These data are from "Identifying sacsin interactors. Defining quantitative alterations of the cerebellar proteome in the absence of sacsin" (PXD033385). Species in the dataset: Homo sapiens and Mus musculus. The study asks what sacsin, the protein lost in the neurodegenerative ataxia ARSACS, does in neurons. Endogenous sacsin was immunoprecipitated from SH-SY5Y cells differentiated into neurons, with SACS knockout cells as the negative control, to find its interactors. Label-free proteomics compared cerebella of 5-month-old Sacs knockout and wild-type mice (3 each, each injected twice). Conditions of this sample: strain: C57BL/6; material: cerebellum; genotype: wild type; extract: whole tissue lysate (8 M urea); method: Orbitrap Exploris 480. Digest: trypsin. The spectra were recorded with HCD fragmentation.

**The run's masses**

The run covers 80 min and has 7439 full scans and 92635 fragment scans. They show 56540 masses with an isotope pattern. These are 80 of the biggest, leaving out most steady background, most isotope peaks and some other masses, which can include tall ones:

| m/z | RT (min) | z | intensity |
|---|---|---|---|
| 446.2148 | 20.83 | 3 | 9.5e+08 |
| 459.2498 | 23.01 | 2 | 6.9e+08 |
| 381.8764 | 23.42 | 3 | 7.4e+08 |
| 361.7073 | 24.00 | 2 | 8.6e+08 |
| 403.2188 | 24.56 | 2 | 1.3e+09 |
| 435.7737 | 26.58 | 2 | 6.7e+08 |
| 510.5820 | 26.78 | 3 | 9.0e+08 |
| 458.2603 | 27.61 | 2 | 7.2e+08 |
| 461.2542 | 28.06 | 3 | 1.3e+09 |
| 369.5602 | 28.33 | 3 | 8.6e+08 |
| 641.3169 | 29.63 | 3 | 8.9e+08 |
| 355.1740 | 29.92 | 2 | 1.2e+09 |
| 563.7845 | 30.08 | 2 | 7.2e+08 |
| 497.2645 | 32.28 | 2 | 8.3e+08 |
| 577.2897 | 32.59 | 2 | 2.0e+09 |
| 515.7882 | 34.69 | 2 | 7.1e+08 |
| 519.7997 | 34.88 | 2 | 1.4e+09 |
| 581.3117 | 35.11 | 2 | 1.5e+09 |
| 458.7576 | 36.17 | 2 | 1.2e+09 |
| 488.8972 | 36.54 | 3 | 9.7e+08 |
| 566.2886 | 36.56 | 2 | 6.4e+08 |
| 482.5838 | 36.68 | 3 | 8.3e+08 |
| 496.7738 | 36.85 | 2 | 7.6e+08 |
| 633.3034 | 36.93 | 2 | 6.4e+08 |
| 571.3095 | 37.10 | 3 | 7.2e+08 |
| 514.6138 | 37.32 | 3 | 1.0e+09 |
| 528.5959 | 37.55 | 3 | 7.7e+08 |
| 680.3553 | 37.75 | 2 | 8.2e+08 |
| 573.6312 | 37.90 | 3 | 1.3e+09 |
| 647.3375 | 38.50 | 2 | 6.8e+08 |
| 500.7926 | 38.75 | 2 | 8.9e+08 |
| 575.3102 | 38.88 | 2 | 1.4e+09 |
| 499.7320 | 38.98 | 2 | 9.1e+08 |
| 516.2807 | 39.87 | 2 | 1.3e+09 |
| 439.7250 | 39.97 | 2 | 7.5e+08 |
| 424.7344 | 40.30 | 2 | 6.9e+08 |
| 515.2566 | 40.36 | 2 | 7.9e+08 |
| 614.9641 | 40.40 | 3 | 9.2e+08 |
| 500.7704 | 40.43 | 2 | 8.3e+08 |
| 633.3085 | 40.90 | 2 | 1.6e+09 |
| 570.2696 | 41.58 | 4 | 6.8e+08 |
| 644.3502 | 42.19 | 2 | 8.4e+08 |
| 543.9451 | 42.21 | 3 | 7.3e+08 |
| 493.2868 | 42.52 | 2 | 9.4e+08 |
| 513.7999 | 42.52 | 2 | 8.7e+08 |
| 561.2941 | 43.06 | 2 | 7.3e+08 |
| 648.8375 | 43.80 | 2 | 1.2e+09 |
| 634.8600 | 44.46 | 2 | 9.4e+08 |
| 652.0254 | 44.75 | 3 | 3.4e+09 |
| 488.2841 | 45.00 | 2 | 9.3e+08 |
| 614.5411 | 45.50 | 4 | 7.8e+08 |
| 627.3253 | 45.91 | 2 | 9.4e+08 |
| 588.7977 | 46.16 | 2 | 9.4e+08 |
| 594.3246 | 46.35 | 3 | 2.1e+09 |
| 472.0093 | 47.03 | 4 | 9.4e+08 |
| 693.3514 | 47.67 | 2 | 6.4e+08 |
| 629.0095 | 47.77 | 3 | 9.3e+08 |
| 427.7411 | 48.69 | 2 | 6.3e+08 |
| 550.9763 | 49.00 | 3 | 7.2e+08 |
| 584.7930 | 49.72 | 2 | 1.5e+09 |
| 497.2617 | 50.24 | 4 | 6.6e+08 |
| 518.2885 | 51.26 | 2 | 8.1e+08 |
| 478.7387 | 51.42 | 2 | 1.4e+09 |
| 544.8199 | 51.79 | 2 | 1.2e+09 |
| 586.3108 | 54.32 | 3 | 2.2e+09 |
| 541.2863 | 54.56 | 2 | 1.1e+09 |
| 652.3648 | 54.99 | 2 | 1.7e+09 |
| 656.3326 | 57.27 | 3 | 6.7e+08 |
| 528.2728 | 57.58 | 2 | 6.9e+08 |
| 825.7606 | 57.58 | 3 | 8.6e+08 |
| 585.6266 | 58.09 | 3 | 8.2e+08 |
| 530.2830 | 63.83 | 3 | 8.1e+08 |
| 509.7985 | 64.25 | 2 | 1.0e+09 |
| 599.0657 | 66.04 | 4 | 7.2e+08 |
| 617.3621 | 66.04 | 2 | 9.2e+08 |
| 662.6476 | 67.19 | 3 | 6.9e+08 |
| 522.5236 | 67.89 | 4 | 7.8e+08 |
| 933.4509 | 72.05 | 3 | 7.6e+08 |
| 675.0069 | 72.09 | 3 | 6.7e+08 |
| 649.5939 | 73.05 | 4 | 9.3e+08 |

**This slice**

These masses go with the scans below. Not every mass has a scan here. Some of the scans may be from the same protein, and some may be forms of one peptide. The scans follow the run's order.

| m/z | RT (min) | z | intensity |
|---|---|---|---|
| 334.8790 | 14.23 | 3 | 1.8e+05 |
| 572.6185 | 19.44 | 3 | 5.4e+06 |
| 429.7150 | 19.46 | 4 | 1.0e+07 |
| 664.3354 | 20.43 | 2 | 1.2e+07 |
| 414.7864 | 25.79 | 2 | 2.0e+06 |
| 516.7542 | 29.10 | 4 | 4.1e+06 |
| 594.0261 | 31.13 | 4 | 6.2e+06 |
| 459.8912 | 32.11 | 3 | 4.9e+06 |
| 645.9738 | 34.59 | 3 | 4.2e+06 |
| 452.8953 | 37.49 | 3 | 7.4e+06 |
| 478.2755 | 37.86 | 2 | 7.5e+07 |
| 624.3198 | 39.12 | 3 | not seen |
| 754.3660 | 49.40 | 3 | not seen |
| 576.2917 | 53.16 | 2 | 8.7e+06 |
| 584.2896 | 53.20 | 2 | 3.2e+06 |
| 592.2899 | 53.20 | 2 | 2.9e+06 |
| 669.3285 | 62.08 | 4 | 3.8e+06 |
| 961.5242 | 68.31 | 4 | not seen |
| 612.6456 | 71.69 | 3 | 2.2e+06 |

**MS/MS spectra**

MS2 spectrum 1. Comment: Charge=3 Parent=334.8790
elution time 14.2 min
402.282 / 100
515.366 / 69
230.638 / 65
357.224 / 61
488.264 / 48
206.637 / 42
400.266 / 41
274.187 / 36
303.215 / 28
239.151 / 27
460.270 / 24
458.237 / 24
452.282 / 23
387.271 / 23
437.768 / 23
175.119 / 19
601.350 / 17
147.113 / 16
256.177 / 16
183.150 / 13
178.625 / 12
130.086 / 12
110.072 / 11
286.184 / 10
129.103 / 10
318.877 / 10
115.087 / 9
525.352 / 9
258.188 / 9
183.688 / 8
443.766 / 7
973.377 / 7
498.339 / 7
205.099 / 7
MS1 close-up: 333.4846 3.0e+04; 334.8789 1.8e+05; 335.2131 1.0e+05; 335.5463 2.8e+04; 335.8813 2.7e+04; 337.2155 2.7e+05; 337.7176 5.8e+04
What each peak is: y1-H2O at 129.103, y1-NH3 at 130.086, y1 at 147.113, b2-NH3 at 239.151, b2 at 256.177, y4(2+) at 258.188, y2-NH3 at 286.184, y2 at 303.215, b3 at 357.224, y3 at 402.282, y7-NH3(2+) at 443.766, y7(2+) at 452.282, a4 at 460.270, b4 at 488.264, y4-NH3 at 498.339, y4 at 515.366, b5 at 601.350
Likeliest peptide: VRTMLVRK
ID confidence: 0.99
Runners-up: none in contention

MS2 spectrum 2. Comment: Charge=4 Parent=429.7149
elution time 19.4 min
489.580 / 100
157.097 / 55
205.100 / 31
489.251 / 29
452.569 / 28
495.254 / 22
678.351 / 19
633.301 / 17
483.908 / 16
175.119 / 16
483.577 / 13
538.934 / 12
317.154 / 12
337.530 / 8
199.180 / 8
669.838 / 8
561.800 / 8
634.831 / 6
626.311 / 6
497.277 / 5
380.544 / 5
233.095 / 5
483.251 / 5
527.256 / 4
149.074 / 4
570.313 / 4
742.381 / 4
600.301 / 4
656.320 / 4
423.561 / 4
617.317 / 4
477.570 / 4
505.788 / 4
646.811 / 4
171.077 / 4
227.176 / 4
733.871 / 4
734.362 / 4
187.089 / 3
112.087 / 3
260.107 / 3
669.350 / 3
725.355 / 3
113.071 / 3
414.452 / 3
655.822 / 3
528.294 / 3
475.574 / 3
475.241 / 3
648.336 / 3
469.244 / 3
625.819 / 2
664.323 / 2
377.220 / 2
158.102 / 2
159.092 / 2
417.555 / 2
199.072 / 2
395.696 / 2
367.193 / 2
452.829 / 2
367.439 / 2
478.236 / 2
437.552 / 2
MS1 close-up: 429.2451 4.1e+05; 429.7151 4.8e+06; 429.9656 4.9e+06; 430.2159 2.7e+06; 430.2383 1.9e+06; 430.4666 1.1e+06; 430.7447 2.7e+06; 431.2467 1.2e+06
What each peak is: imm. R-NH3 at 112.087, imm. W at 159.092, y1 at 175.119, a2 at 205.100, b2 at 233.095, y7(3+) at 337.530, y5(2+) at 377.220, y8(3+) at 380.544, y9(3+) at 423.561, y10(3+) at 452.569, y11(3+) at 495.254, y7-NH3(2+) at 497.277, y7(2+) at 505.788, y12(3+) at 538.934, y8-NH3(2+) at 561.800, y8(2+) at 570.313, y9(2+) at 634.831, y10-H2O(2+) at 669.350, y10-NH3(2+) at 669.838, y10(2+) at 678.351, y11-NH3(2+) at 733.871, y11(2+) at 742.381
Likeliest peptide: TMQSEETRVWHRR
ID confidence: 0.99
Runners-up: none in contention

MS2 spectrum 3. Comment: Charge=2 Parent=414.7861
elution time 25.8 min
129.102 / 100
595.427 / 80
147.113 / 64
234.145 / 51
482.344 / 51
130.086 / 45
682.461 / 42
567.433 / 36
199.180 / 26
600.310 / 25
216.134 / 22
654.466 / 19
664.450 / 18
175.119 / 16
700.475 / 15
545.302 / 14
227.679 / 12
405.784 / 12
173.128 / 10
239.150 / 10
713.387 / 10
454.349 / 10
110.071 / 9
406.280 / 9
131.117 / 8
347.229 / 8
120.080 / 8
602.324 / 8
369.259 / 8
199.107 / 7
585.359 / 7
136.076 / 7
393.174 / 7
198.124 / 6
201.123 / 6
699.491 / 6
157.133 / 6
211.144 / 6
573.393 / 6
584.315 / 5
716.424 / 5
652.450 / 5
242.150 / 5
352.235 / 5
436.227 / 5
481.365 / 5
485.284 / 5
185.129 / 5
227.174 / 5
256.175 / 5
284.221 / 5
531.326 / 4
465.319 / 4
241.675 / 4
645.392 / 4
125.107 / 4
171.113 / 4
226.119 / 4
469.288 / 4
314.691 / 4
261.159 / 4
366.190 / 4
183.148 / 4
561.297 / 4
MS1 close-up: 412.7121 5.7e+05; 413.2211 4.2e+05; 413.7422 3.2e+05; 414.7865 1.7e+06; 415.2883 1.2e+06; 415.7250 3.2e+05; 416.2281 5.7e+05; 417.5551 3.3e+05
What each peak is: y1-H2O at 129.102, y1-NH3 at 130.086, y1 at 147.113, internal LS-CO at 173.128, internal LL-CO at 199.180, internal LS at 201.123, y2-H2O at 216.134, internal LL at 227.174, y2 at 234.145, b2-NH3 at 239.150, b4(2+) at 241.675, b2 at 256.175, y3 at 347.229, b3-NH3 at 352.235, b3 at 369.259, prec-H2O(2+) at 405.784, a4 at 454.349, b4-NH3 at 465.319, b4 at 482.344, a5 at 567.433, y5 at 573.393, b5 at 595.427, a6 at 654.466, b6-H2O at 664.450, b6 at 682.461
Likeliest peptide: VRLLLSK
ID confidence: 0.65
Runners-up: something else [0.35]

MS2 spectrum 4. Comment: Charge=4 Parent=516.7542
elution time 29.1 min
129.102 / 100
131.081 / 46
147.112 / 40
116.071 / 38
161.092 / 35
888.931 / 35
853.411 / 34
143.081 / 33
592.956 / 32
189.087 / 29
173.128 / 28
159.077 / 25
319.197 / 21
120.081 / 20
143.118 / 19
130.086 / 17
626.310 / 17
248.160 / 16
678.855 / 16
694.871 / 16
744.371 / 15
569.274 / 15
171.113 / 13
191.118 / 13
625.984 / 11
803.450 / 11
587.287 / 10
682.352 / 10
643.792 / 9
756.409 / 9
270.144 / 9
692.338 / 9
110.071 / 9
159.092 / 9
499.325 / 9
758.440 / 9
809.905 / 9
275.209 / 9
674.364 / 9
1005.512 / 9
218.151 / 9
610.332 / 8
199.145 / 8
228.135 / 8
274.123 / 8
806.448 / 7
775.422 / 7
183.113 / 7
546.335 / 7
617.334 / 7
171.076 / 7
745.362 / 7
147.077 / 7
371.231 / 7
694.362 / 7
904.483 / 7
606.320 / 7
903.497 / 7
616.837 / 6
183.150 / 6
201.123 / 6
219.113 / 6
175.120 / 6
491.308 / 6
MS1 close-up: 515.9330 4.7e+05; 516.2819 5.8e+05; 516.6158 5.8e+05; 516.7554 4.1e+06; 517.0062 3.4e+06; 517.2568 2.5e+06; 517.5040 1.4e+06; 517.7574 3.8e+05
What each peak is: imm. H at 110.071, y1-H2O at 129.102, y1-NH3 at 130.086, y1 at 147.112, a2 at 161.092, b2-H2O at 171.076, b2 at 189.087, b3-H2O at 270.144, y2 at 275.209, y4 at 491.308, y14(3+) at 569.274, y15(3+) at 592.956, y5 at 606.320, y10(2+) at 610.332, y16(3+) at 625.984, y11(2+) at 678.855, y12(2+) at 744.371, y7 at 806.448, y13(2+) at 809.905, y14(2+) at 853.411, y15(2+) at 888.931
Likeliest peptide: STVASMMHRQETVDCLKK
ID confidence: 0.99
Runners-up: none in contention

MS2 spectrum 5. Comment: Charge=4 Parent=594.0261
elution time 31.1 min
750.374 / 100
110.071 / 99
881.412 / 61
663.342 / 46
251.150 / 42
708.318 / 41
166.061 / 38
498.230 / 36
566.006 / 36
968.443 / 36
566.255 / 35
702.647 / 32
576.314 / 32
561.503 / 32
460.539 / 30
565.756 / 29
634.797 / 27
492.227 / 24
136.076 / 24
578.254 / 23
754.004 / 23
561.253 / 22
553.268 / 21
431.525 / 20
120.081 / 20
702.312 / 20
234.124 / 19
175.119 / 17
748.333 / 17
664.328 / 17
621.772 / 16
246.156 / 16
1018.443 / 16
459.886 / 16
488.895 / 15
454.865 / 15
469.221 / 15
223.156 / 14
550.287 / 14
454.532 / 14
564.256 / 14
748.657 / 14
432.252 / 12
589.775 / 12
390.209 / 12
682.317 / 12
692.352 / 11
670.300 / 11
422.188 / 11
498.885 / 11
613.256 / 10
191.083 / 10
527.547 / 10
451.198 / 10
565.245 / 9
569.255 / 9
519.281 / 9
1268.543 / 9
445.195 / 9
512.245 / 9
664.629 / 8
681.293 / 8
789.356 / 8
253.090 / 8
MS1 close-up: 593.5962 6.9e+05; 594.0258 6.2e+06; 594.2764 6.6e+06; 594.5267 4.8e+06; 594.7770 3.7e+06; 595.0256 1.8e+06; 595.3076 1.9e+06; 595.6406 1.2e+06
What each peak is: imm. H at 110.071, y1 at 175.119, a2 at 223.156, b2 at 251.150, y4 at 432.252, b11(3+) at 469.221, b12(3+) at 498.230, y20(4+) at 565.756, y20(4+) 13C at 566.006, y20(4+) 13C2 at 566.255, y6 at 576.314, prec-NH3(4+) at 589.775, b10(2+) at 634.797, y7 at 663.342, y19(3+) at 708.318, y8 at 750.374, y20(3+) at 754.004, y9 at 881.412, y10 at 968.443
Likeliest peptide: IHDLREQMMNHSMSSGSGSLR
ID confidence: 0.99
Runners-up: none in contention

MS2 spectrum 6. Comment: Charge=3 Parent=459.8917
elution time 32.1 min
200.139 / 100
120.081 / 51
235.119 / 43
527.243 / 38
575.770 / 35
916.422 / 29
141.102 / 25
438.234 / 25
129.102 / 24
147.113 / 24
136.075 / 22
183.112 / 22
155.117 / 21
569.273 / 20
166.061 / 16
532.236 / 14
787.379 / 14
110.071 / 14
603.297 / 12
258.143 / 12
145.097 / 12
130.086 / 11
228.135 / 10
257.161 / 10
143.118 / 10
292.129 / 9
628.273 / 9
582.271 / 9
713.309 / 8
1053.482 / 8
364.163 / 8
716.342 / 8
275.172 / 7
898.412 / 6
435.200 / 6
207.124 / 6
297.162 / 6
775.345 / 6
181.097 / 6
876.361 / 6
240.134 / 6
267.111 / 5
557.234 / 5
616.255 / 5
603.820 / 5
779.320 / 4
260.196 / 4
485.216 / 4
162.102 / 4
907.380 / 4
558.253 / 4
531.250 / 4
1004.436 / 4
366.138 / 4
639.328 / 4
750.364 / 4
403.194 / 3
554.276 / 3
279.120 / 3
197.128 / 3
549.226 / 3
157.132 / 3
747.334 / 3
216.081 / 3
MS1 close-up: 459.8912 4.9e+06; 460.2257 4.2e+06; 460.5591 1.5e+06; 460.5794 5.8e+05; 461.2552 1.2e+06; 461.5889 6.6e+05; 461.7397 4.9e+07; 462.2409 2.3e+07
What each peak is: imm. H at 110.071, imm. F at 120.081, y1-H2O at 129.102, y1-NH3 at 130.086, imm. Y at 136.075, y1 at 147.113, a2 at 200.139, internal PH-CO at 207.124, b2 at 228.135, internal PH at 235.119, y2-H2O at 257.161, y2-NH3 at 258.143, y2 at 275.172, internal YQ at 292.129, internal PHE at 364.163, internal PHEA at 435.200, y3 at 438.234, internal HEAF at 485.216, y8(2+) at 527.243, y4 at 569.273, y9(2+) at 575.770, internal PHEAFM at 713.309, y5 at 716.342, y6 at 787.379, y7-H2O at 898.412, y7 at 916.422, y8 at 1053.482
Likeliest peptide: NIPHEAFMYQK
ID confidence: 0.99
Runners-up: none in contention

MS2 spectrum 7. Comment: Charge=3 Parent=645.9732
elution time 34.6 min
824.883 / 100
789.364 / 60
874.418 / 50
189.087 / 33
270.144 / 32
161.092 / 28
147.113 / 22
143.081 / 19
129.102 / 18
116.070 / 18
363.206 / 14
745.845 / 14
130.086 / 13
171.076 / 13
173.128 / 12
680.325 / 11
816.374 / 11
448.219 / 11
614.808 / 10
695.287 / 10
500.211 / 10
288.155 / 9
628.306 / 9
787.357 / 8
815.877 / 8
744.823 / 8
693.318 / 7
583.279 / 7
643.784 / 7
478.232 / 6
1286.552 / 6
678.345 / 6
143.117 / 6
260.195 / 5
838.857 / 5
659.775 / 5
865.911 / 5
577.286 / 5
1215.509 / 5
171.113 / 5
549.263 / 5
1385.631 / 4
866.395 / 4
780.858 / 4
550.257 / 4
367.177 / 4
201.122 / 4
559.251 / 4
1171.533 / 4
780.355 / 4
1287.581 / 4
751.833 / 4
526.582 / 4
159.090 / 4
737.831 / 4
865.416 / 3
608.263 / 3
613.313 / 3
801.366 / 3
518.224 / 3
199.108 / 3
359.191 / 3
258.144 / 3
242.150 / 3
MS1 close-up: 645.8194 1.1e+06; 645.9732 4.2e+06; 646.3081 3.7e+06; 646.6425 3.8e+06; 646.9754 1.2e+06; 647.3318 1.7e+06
Compared with scan 4, the neutral mass is about 128.09 Da lighter. Recurring here: that scan's b2 and y1. Shifted by that mass, divided by the ion's charge: scan 4's y5 to 478.232 (y4 here), y7 to 678.345 (y6 here), y11(2+) to 614.808 (y10(2+) here), y12(2+) to 680.325 (y11(2+) here), y13(2+) to 745.845 (y12(2+) here).
What each peak is: y1-H2O at 129.102, y1-NH3 at 130.086, internal VA-CO at 143.117, y1 at 147.113, a2 at 161.092, b2-H2O at 171.076, internal VA at 171.113, internal TV-CO at 173.128, b2 at 189.087, internal TV at 201.122, internal VAS at 258.144, y2 at 260.195, b3-H2O at 270.144, b3 at 288.155, b4 at 359.191, y3 at 363.206, y4 at 478.232, y14(3+) at 550.257, b6-H2O at 559.251, y15(3+) at 583.279, y10(2+) at 614.808, y6 at 678.345, y11(2+) at 680.325, y12(2+) at 745.845, y13-H2O(2+) at 780.355, y13-NH3(2+) at 780.858, b14(2+) at 787.357, y13(2+) at 789.364, y14-H2O(2+) at 815.877, y14-NH3(2+) at 816.374, y14(2+) at 824.883, b15(2+) at 838.857, y15-H2O(2+) at 865.416, y15-NH3(2+) at 865.911, y15(2+) at 874.418
Likeliest peptide: STVASMMHRQETVDCLK
ID confidence: 0.99
Runners-up: none in contention

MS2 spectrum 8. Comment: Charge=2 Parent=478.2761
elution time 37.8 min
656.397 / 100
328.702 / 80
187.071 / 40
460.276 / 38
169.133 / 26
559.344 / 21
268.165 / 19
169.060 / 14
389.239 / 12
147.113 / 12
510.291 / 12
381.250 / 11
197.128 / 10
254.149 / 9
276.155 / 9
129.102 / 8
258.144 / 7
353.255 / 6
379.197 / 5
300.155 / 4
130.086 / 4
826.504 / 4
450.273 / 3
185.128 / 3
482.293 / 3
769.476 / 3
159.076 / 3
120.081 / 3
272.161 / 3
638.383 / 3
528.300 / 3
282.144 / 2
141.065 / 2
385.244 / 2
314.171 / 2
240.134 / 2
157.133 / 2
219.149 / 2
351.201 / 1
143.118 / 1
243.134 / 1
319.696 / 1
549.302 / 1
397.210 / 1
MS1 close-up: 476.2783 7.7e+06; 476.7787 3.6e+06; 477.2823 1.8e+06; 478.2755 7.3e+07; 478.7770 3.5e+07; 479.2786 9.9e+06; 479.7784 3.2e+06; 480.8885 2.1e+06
What each peak is: y1-H2O at 129.102, y1-NH3 at 130.086, y1 at 147.113, internal AL-CO at 157.133, a2 at 159.076, b2-H2O at 169.060, internal PV-CO at 169.133, internal AL at 185.128, b2 at 187.071, internal PV at 197.128, internal LE at 243.134, y2-H2O at 258.144, internal GLP at 268.165, a3 at 272.161, y2 at 276.155, b3-H2O at 282.144, b3 at 300.155, internal ALE at 314.171, y6-H2O(2+) at 319.696, y6(2+) at 328.702, b4-H2O at 379.197, internal LPVA at 381.250, y7(2+) at 385.244, y3 at 389.239, b4 at 397.210, y4 at 460.276, internal PVALE at 510.291, b6-H2O at 549.302, y5 at 559.344, y6-H2O at 638.383, y6 at 656.397, y7 at 769.476, y8 at 826.504
Likeliest peptide: EGLPVALEK
ID confidence: 0.99
Runners-up: none in contention

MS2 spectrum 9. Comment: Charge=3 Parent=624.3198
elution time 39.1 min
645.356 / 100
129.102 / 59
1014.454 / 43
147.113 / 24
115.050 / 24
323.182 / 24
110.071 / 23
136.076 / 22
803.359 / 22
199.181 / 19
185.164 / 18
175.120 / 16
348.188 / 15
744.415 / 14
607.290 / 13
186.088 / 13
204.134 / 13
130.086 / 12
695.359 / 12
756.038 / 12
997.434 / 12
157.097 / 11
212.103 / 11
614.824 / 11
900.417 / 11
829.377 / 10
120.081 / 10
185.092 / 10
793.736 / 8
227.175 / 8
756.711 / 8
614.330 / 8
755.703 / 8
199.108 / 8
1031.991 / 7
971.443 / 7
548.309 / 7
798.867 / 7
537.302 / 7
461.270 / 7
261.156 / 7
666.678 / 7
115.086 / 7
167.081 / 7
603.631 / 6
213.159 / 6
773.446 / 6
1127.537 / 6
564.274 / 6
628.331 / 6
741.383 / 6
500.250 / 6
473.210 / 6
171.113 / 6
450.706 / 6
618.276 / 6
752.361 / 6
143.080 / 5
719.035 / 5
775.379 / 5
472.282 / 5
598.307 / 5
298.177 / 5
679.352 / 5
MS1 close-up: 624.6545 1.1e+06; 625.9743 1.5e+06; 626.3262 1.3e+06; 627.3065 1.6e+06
What each peak is: b1 at 115.050, y1-H2O at 129.102, y1-NH3 at 130.086, y1 at 147.113, internal PS-CO at 157.097, internal PS-H2O at 167.081, internal PS at 185.092, internal LV-CO at 185.164, b2 at 186.088, internal PN at 212.103, internal LV at 213.159, y2 at 261.156, internal PSI at 298.177, y6(2+) at 323.182, y3 at 348.188, b9(2+) at 450.706, y4 at 461.270, y5 at 548.309, b11(2+) at 564.274, y6-NH3 at 628.331, y6 at 645.356, y7 at 744.415, b8 at 803.359, b9 at 900.417, b10-NH3 at 997.434, b10 at 1014.454, b11 at 1127.537
Likeliest peptide: [+43.0058]-AASGTKEDPNLVPSISNK
ID confidence: 0.80
Runners-up: something else [0.20]

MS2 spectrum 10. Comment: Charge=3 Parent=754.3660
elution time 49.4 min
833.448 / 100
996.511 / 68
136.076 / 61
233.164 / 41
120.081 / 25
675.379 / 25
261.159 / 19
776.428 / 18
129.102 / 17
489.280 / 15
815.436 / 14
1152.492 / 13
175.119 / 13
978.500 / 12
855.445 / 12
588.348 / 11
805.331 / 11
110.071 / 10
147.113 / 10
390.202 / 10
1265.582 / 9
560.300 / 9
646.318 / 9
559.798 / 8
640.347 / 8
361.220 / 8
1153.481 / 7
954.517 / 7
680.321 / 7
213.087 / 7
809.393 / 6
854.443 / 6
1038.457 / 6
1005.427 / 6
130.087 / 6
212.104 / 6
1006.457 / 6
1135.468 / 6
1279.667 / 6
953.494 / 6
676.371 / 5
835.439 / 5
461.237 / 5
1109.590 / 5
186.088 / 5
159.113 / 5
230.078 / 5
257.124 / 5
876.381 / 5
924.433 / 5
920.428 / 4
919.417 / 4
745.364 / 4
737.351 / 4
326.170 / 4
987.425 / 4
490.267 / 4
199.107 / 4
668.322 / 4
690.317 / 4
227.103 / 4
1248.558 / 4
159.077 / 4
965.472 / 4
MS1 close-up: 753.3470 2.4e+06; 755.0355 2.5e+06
What each peak is: imm. F at 120.081, imm. Y at 136.076, internal GT at 159.077, y1 at 175.119, internal GQ at 186.088, internal ND at 230.078, a2 at 233.164, internal AGQ at 257.124, b2 at 261.159, y3 at 361.220, b3 at 390.202, b4 at 461.237, y4 at 489.280, y5 at 588.348, b6 at 646.318, y6 at 675.379, y7 at 776.428, b7 at 809.393, y8-H2O at 815.436, y8 at 833.448, y9-H2O at 978.500, y9 at 996.511, b9 at 1038.457, y10 at 1109.590, b10-NH3 at 1135.468, b10 at 1152.492, b11-NH3 at 1248.558, b11 at 1265.582
Likeliest peptide: FIEAGQYNDNLYGTSVQSVR
ID confidence: 0.99
Runners-up: none in contention

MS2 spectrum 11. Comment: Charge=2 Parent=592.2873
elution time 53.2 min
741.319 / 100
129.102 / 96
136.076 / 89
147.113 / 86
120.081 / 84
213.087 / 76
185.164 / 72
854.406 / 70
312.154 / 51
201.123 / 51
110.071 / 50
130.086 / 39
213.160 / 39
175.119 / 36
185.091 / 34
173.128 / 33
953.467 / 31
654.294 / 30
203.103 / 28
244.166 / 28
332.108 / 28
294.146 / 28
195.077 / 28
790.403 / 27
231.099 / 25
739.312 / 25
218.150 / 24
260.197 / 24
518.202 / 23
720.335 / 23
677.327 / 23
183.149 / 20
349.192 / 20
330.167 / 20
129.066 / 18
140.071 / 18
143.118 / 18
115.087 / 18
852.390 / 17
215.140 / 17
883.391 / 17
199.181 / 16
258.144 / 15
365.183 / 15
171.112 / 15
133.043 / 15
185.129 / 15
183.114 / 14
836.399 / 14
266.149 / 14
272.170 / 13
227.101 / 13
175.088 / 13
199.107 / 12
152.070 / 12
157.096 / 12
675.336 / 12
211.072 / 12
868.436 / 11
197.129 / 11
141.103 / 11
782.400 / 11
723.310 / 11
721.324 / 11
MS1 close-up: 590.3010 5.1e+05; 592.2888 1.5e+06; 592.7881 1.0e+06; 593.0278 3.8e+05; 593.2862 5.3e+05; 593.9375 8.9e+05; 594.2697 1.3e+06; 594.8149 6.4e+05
What each peak is: y1-H2O at 129.102, y1-NH3 at 130.086, y1 at 147.113, y2-NH3 at 201.123, a2 at 203.103, b2-H2O at 213.087, y2 at 218.150, b2 at 231.099, b3-H2O at 312.154, b3 at 330.167, y3 at 349.192, y5 at 654.294, y6-H2O at 723.310, y6 at 741.319, y7-H2O at 836.399, y7 at 854.406, y8 at 953.467
Likeliest peptide: ETVLSSW[+31.9898]MAK
ID confidence: 0.85
Runners-up: something else [0.15]

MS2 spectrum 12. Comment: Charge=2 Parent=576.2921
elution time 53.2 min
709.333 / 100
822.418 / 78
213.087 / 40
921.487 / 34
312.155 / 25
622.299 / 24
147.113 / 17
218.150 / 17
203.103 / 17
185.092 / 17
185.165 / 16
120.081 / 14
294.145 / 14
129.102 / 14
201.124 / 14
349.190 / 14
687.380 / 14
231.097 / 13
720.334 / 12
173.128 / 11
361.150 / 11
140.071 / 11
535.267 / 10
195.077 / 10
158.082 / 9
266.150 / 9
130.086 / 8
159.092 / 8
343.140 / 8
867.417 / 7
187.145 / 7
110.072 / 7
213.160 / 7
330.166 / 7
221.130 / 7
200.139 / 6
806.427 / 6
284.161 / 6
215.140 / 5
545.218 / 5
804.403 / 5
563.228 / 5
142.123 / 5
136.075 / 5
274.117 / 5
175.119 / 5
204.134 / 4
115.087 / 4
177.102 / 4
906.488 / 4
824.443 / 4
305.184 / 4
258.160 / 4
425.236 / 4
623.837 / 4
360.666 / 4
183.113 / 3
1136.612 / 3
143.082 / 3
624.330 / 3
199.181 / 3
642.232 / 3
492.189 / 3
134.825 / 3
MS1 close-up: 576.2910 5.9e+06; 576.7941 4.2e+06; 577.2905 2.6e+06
Compared with scan 11, the neutral mass is about 31.99 Da lighter. Shared peaks include that scan's b2, b3, y1, y2 and y3. Moved by the same mass: scan 11's y5 to 622.299, y6 to 709.333, y7 to 822.418, y8 to 921.487.
What each peak is: y1-H2O at 129.102, y1-NH3 at 130.086, y1 at 147.113, imm. W at 159.092, internal VL-CO at 185.165, y2-H2O at 200.139, y2-NH3 at 201.124, a2 at 203.103, b2-H2O at 213.087, internal VL at 213.160, y2 at 218.150, b2 at 231.097, internal SW at 274.117, b3-H2O at 312.155, b3 at 330.166, internal SSW-H2O at 343.140, y3 at 349.190, internal SSW at 361.150, b4-H2O at 425.236, internal SSWM at 492.189, y4 at 535.267, y5 at 622.299, y6 at 709.333, y7-H2O at 804.403, y7 at 822.418, y8 at 921.487
Likeliest peptide: ETVLSSWMAK
ID confidence: 0.99
Runners-up: none in contention

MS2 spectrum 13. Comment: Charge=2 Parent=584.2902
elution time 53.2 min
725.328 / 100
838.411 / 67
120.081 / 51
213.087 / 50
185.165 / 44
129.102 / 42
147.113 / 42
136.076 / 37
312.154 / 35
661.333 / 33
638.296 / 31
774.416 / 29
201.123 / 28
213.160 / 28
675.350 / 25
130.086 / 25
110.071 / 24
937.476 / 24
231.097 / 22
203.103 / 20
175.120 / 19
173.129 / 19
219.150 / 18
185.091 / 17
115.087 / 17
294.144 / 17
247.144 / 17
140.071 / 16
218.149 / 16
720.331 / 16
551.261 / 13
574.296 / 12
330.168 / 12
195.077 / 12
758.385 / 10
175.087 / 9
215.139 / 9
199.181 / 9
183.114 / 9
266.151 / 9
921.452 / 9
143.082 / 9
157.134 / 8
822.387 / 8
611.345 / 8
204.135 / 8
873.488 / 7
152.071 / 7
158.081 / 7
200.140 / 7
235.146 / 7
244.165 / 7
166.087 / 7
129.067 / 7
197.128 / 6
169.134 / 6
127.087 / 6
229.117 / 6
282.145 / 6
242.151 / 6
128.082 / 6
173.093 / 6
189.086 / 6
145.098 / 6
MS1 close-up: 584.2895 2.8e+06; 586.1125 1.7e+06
Against scan 12, the neutral mass is about 16.00 Da heavier. Recurring here: scan 12's b2, b3, y1 and y2. Moved by the same mass: that scan's y4 to 551.261, y5 to 638.296, y6 to 725.328, y7 to 838.411, y8 to 937.476.
What each peak is: y1-H2O at 129.102, y1-NH3 at 130.086, y1 at 147.113, internal VL-CO at 185.165, y2-H2O at 200.140, y2-NH3 at 201.123, a2 at 203.103, b2-H2O at 213.087, internal VL at 213.160, y2 at 218.149, b2 at 231.097, b3-H2O at 312.154, b3 at 330.168, y4 at 551.261, y5-CH4SO at 574.296, y5 at 638.296, y6-CH4SO at 661.333, y6 at 725.328, y7-CH4SO at 774.416, y7 at 838.411, y8 at 937.476
Likeliest peptide: ETVLSSWM[+15.9949]AK
ID confidence: 0.99
Runners-up: none in contention

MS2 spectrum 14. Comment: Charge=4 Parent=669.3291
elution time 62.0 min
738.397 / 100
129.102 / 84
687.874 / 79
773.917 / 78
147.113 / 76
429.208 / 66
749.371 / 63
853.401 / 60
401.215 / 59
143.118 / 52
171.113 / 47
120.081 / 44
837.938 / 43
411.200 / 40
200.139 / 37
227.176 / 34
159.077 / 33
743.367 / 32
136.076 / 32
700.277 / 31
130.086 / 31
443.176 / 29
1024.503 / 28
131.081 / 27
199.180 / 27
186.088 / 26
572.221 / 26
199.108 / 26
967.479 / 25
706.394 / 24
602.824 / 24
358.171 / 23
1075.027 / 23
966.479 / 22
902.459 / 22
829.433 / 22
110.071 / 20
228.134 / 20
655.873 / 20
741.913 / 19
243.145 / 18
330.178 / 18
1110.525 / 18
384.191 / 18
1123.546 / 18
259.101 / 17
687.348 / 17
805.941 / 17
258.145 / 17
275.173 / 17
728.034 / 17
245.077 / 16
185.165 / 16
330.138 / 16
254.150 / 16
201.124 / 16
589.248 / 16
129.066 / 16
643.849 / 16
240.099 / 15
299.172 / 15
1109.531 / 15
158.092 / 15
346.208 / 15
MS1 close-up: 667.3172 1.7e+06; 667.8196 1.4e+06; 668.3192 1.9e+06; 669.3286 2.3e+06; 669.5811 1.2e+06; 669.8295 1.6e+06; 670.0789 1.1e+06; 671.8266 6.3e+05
What each peak is: y1-H2O at 129.102, y1-NH3 at 130.086, a2 at 131.081, internal GL-CO at 143.118, y1 at 147.113, b2 at 159.077, internal GL at 171.113, internal PT at 199.108, internal DE at 245.077, internal GVP at 254.150, y2-NH3 at 258.145, y2 at 275.173, b5 at 330.138, y3 at 346.208, internal QATG at 358.171, a6 at 401.215, b6-H2O at 411.200, b6 at 429.208, internal PTDE at 443.176, internal PTDEE at 572.221, y10(2+) at 602.824, y12-CH4SO(2+) at 655.873, y12(2+) at 687.874, internal PTDEEQ at 700.277, y13-CH4SO(2+) at 706.394, y13(2+) at 738.397, y14-CH4SO(2+) at 741.913, y20(3+) at 749.371, y14(2+) at 773.917, y15-CH4SO(2+) at 805.941, y15-NH3(2+) at 829.433, y15(2+) at 837.938, y16(2+) at 902.459, y18(2+) at 1024.503, y19(2+) at 1075.027, y20(2+) at 1123.546
Likeliest peptide: ASGGGVPTDEEQATGLEREIM[+15.9949]IAAQK
ID confidence: 0.99
Runners-up: none in contention

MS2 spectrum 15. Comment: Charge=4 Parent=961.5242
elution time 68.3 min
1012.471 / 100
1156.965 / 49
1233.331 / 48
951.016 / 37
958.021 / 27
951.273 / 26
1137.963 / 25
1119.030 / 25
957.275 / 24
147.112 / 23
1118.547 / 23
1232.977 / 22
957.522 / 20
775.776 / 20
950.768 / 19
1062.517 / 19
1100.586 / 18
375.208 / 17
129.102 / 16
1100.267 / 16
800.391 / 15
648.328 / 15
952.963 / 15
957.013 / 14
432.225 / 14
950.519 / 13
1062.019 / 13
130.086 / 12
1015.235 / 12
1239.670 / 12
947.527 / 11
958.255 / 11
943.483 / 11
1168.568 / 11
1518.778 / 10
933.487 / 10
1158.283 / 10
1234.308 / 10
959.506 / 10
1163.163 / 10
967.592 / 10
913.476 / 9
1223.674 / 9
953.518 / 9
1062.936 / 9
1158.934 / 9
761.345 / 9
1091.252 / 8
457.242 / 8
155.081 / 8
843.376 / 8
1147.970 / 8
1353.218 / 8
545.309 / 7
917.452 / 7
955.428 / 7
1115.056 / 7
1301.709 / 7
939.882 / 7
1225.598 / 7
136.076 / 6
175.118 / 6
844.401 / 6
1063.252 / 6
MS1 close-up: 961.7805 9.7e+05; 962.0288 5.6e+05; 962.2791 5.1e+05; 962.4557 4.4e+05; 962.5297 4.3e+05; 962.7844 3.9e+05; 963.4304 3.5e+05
What each peak is: y1-H2O at 129.102, y1-NH3 at 130.086, imm. Y at 136.076, y1 at 147.112, y3 at 375.208, y4 at 432.225, b8(2+) at 457.242, y5 at 545.309, y20(3+) at 775.776, b7 at 800.391, b8 at 913.476, prec-H2O(4+) at 957.013, prec-NH3(4+) at 957.275, prec-NH3(4+) 13C at 957.522, b24(3+) at 959.506, y9 at 967.592, y26(3+) at 1015.235, b28(3+) at 1100.267, b29(3+) at 1137.963, b30(3+) at 1156.965, y30(3+) at 1158.283, y20(2+) at 1163.163, b32(3+) at 1232.977, b13 at 1518.778
Likeliest peptide: TLRGQEDLILSYEPVTRQEINYTRPVIILGPMK
ID confidence: 0.90
Runners-up: none in contention

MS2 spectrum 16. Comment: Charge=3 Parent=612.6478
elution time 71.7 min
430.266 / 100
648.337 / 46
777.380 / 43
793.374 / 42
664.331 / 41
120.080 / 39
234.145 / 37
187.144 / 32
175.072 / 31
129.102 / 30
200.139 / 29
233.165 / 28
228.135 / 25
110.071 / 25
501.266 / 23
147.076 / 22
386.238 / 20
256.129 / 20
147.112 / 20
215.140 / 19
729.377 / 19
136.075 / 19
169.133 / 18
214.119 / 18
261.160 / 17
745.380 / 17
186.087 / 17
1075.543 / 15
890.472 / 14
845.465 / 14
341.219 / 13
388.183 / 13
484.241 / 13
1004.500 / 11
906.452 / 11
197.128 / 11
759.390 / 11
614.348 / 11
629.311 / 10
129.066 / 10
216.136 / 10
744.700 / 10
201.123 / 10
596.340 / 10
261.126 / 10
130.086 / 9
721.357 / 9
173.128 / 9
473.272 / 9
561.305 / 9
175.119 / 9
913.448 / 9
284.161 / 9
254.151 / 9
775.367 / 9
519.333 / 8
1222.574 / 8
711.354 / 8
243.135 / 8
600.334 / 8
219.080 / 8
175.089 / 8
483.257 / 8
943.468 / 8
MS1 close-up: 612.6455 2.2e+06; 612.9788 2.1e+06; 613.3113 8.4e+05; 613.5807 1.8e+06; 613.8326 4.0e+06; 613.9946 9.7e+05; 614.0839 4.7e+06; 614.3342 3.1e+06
What each peak is: y1-H2O at 129.102, y1-NH3 at 130.086, a2 at 147.076, y1 at 147.112, internal PV-CO at 169.133, b2 at 175.072, internal AN at 186.087, internal PV at 197.128, internal NL-CO at 200.139, internal VN at 214.119, internal LE-CO at 215.140, y2-H2O at 216.136, internal M[+15.9949]A at 219.080, internal NL at 228.135, y2 at 234.145, internal LE at 243.135, b3-H2O at 256.129, internal LM[+15.9949] at 261.126, internal PVS at 284.161, internal NLL at 341.219, b4 at 388.183, y4 at 430.266, a5 at 473.272, b5-H2O at 483.257, b5-NH3 at 484.241, b5 at 501.266, y5 at 561.305, b6-H2O at 596.340, b6 at 614.348, y6 at 648.337, y7 at 777.380, y8 at 890.472, y9 at 1004.500, y10 at 1075.543, y11 at 1222.574
Likeliest peptide: SSVNLLM[+15.9949]ANLESMPVSK
ID confidence: 0.90
Runners-up: SSVNLLMANLESM[+15.9949]PVSK [0.05]
These differ only in where the modification sits.

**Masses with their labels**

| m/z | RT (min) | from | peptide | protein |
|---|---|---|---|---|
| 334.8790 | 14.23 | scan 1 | VRTMLVRK | Eif3c (or a close relative) |
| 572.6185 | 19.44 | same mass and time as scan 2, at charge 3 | TMQSEETRVWHRR | Camk2d |
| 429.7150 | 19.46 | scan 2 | TMQSEETRVWHRR | Camk2d |
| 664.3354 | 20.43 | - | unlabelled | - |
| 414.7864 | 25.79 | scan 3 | VRLLLSK (uncertain) | Rps6, if the peptide is right |
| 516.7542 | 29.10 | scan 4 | STVASMMHRQETVDCLKK | Camk2d |
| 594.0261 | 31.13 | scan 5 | IHDLREQMMNHSMSSGSGSLR | Dlg2 |
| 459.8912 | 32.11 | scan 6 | NIPHEAFMYQK | Pank4 |
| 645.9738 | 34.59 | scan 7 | STVASMMHRQETVDCLK | Camk2d |
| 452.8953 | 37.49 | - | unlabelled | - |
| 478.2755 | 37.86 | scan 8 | EGLPVALEK | RTRAF |
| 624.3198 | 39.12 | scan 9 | [+43.0058]-AASGTKEDPNLVPSISNK (uncertain) | Cox5b, if the peptide is right |
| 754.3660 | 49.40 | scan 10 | FIEAGQYNDNLYGTSVQSVR | Dlg2 |
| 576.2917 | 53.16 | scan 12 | ETVLSSWMAK | Cadps |
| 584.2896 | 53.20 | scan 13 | ETVLSSWM[+15.9949]AK | Cadps |
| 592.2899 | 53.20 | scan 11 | ETVLSSW[+31.9898]MAK | Cadps |
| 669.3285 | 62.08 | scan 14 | ASGGGVPTDEEQATGLEREIM[+15.9949]IAAQK | Cox5b |
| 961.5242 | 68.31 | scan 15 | TLRGQEDLILSYEPVTRQEINYTRPVIILGPMK | Dlg2 |
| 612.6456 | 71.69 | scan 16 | SSVNLLM[+15.9949]ANLESMPVSK (site uncertain) | Cadps |

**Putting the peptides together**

- Scans 2, 4 and 7: 3 peptides of Calcium/calmodulin-dependent protein kinase type II subunit delta (Camk2d, Q6PHZ2). These scans cover residues 276-293 and 446-458 of its 499 residues.
- Scans 5, 10 and 15: 3 peptides of Disks large homolog 2 (Dlg2, Q91XM9). These scans cover residues 512-532, 640-672 and 726-745 of its 852 residues.
- Scans 11, 12, 13 and 16: 2 peptides of Calcium-dependent secretion activator 1 (Cadps, Q80TJ1). These scans cover residues 229-238 and 343-359 of its 1355 residues.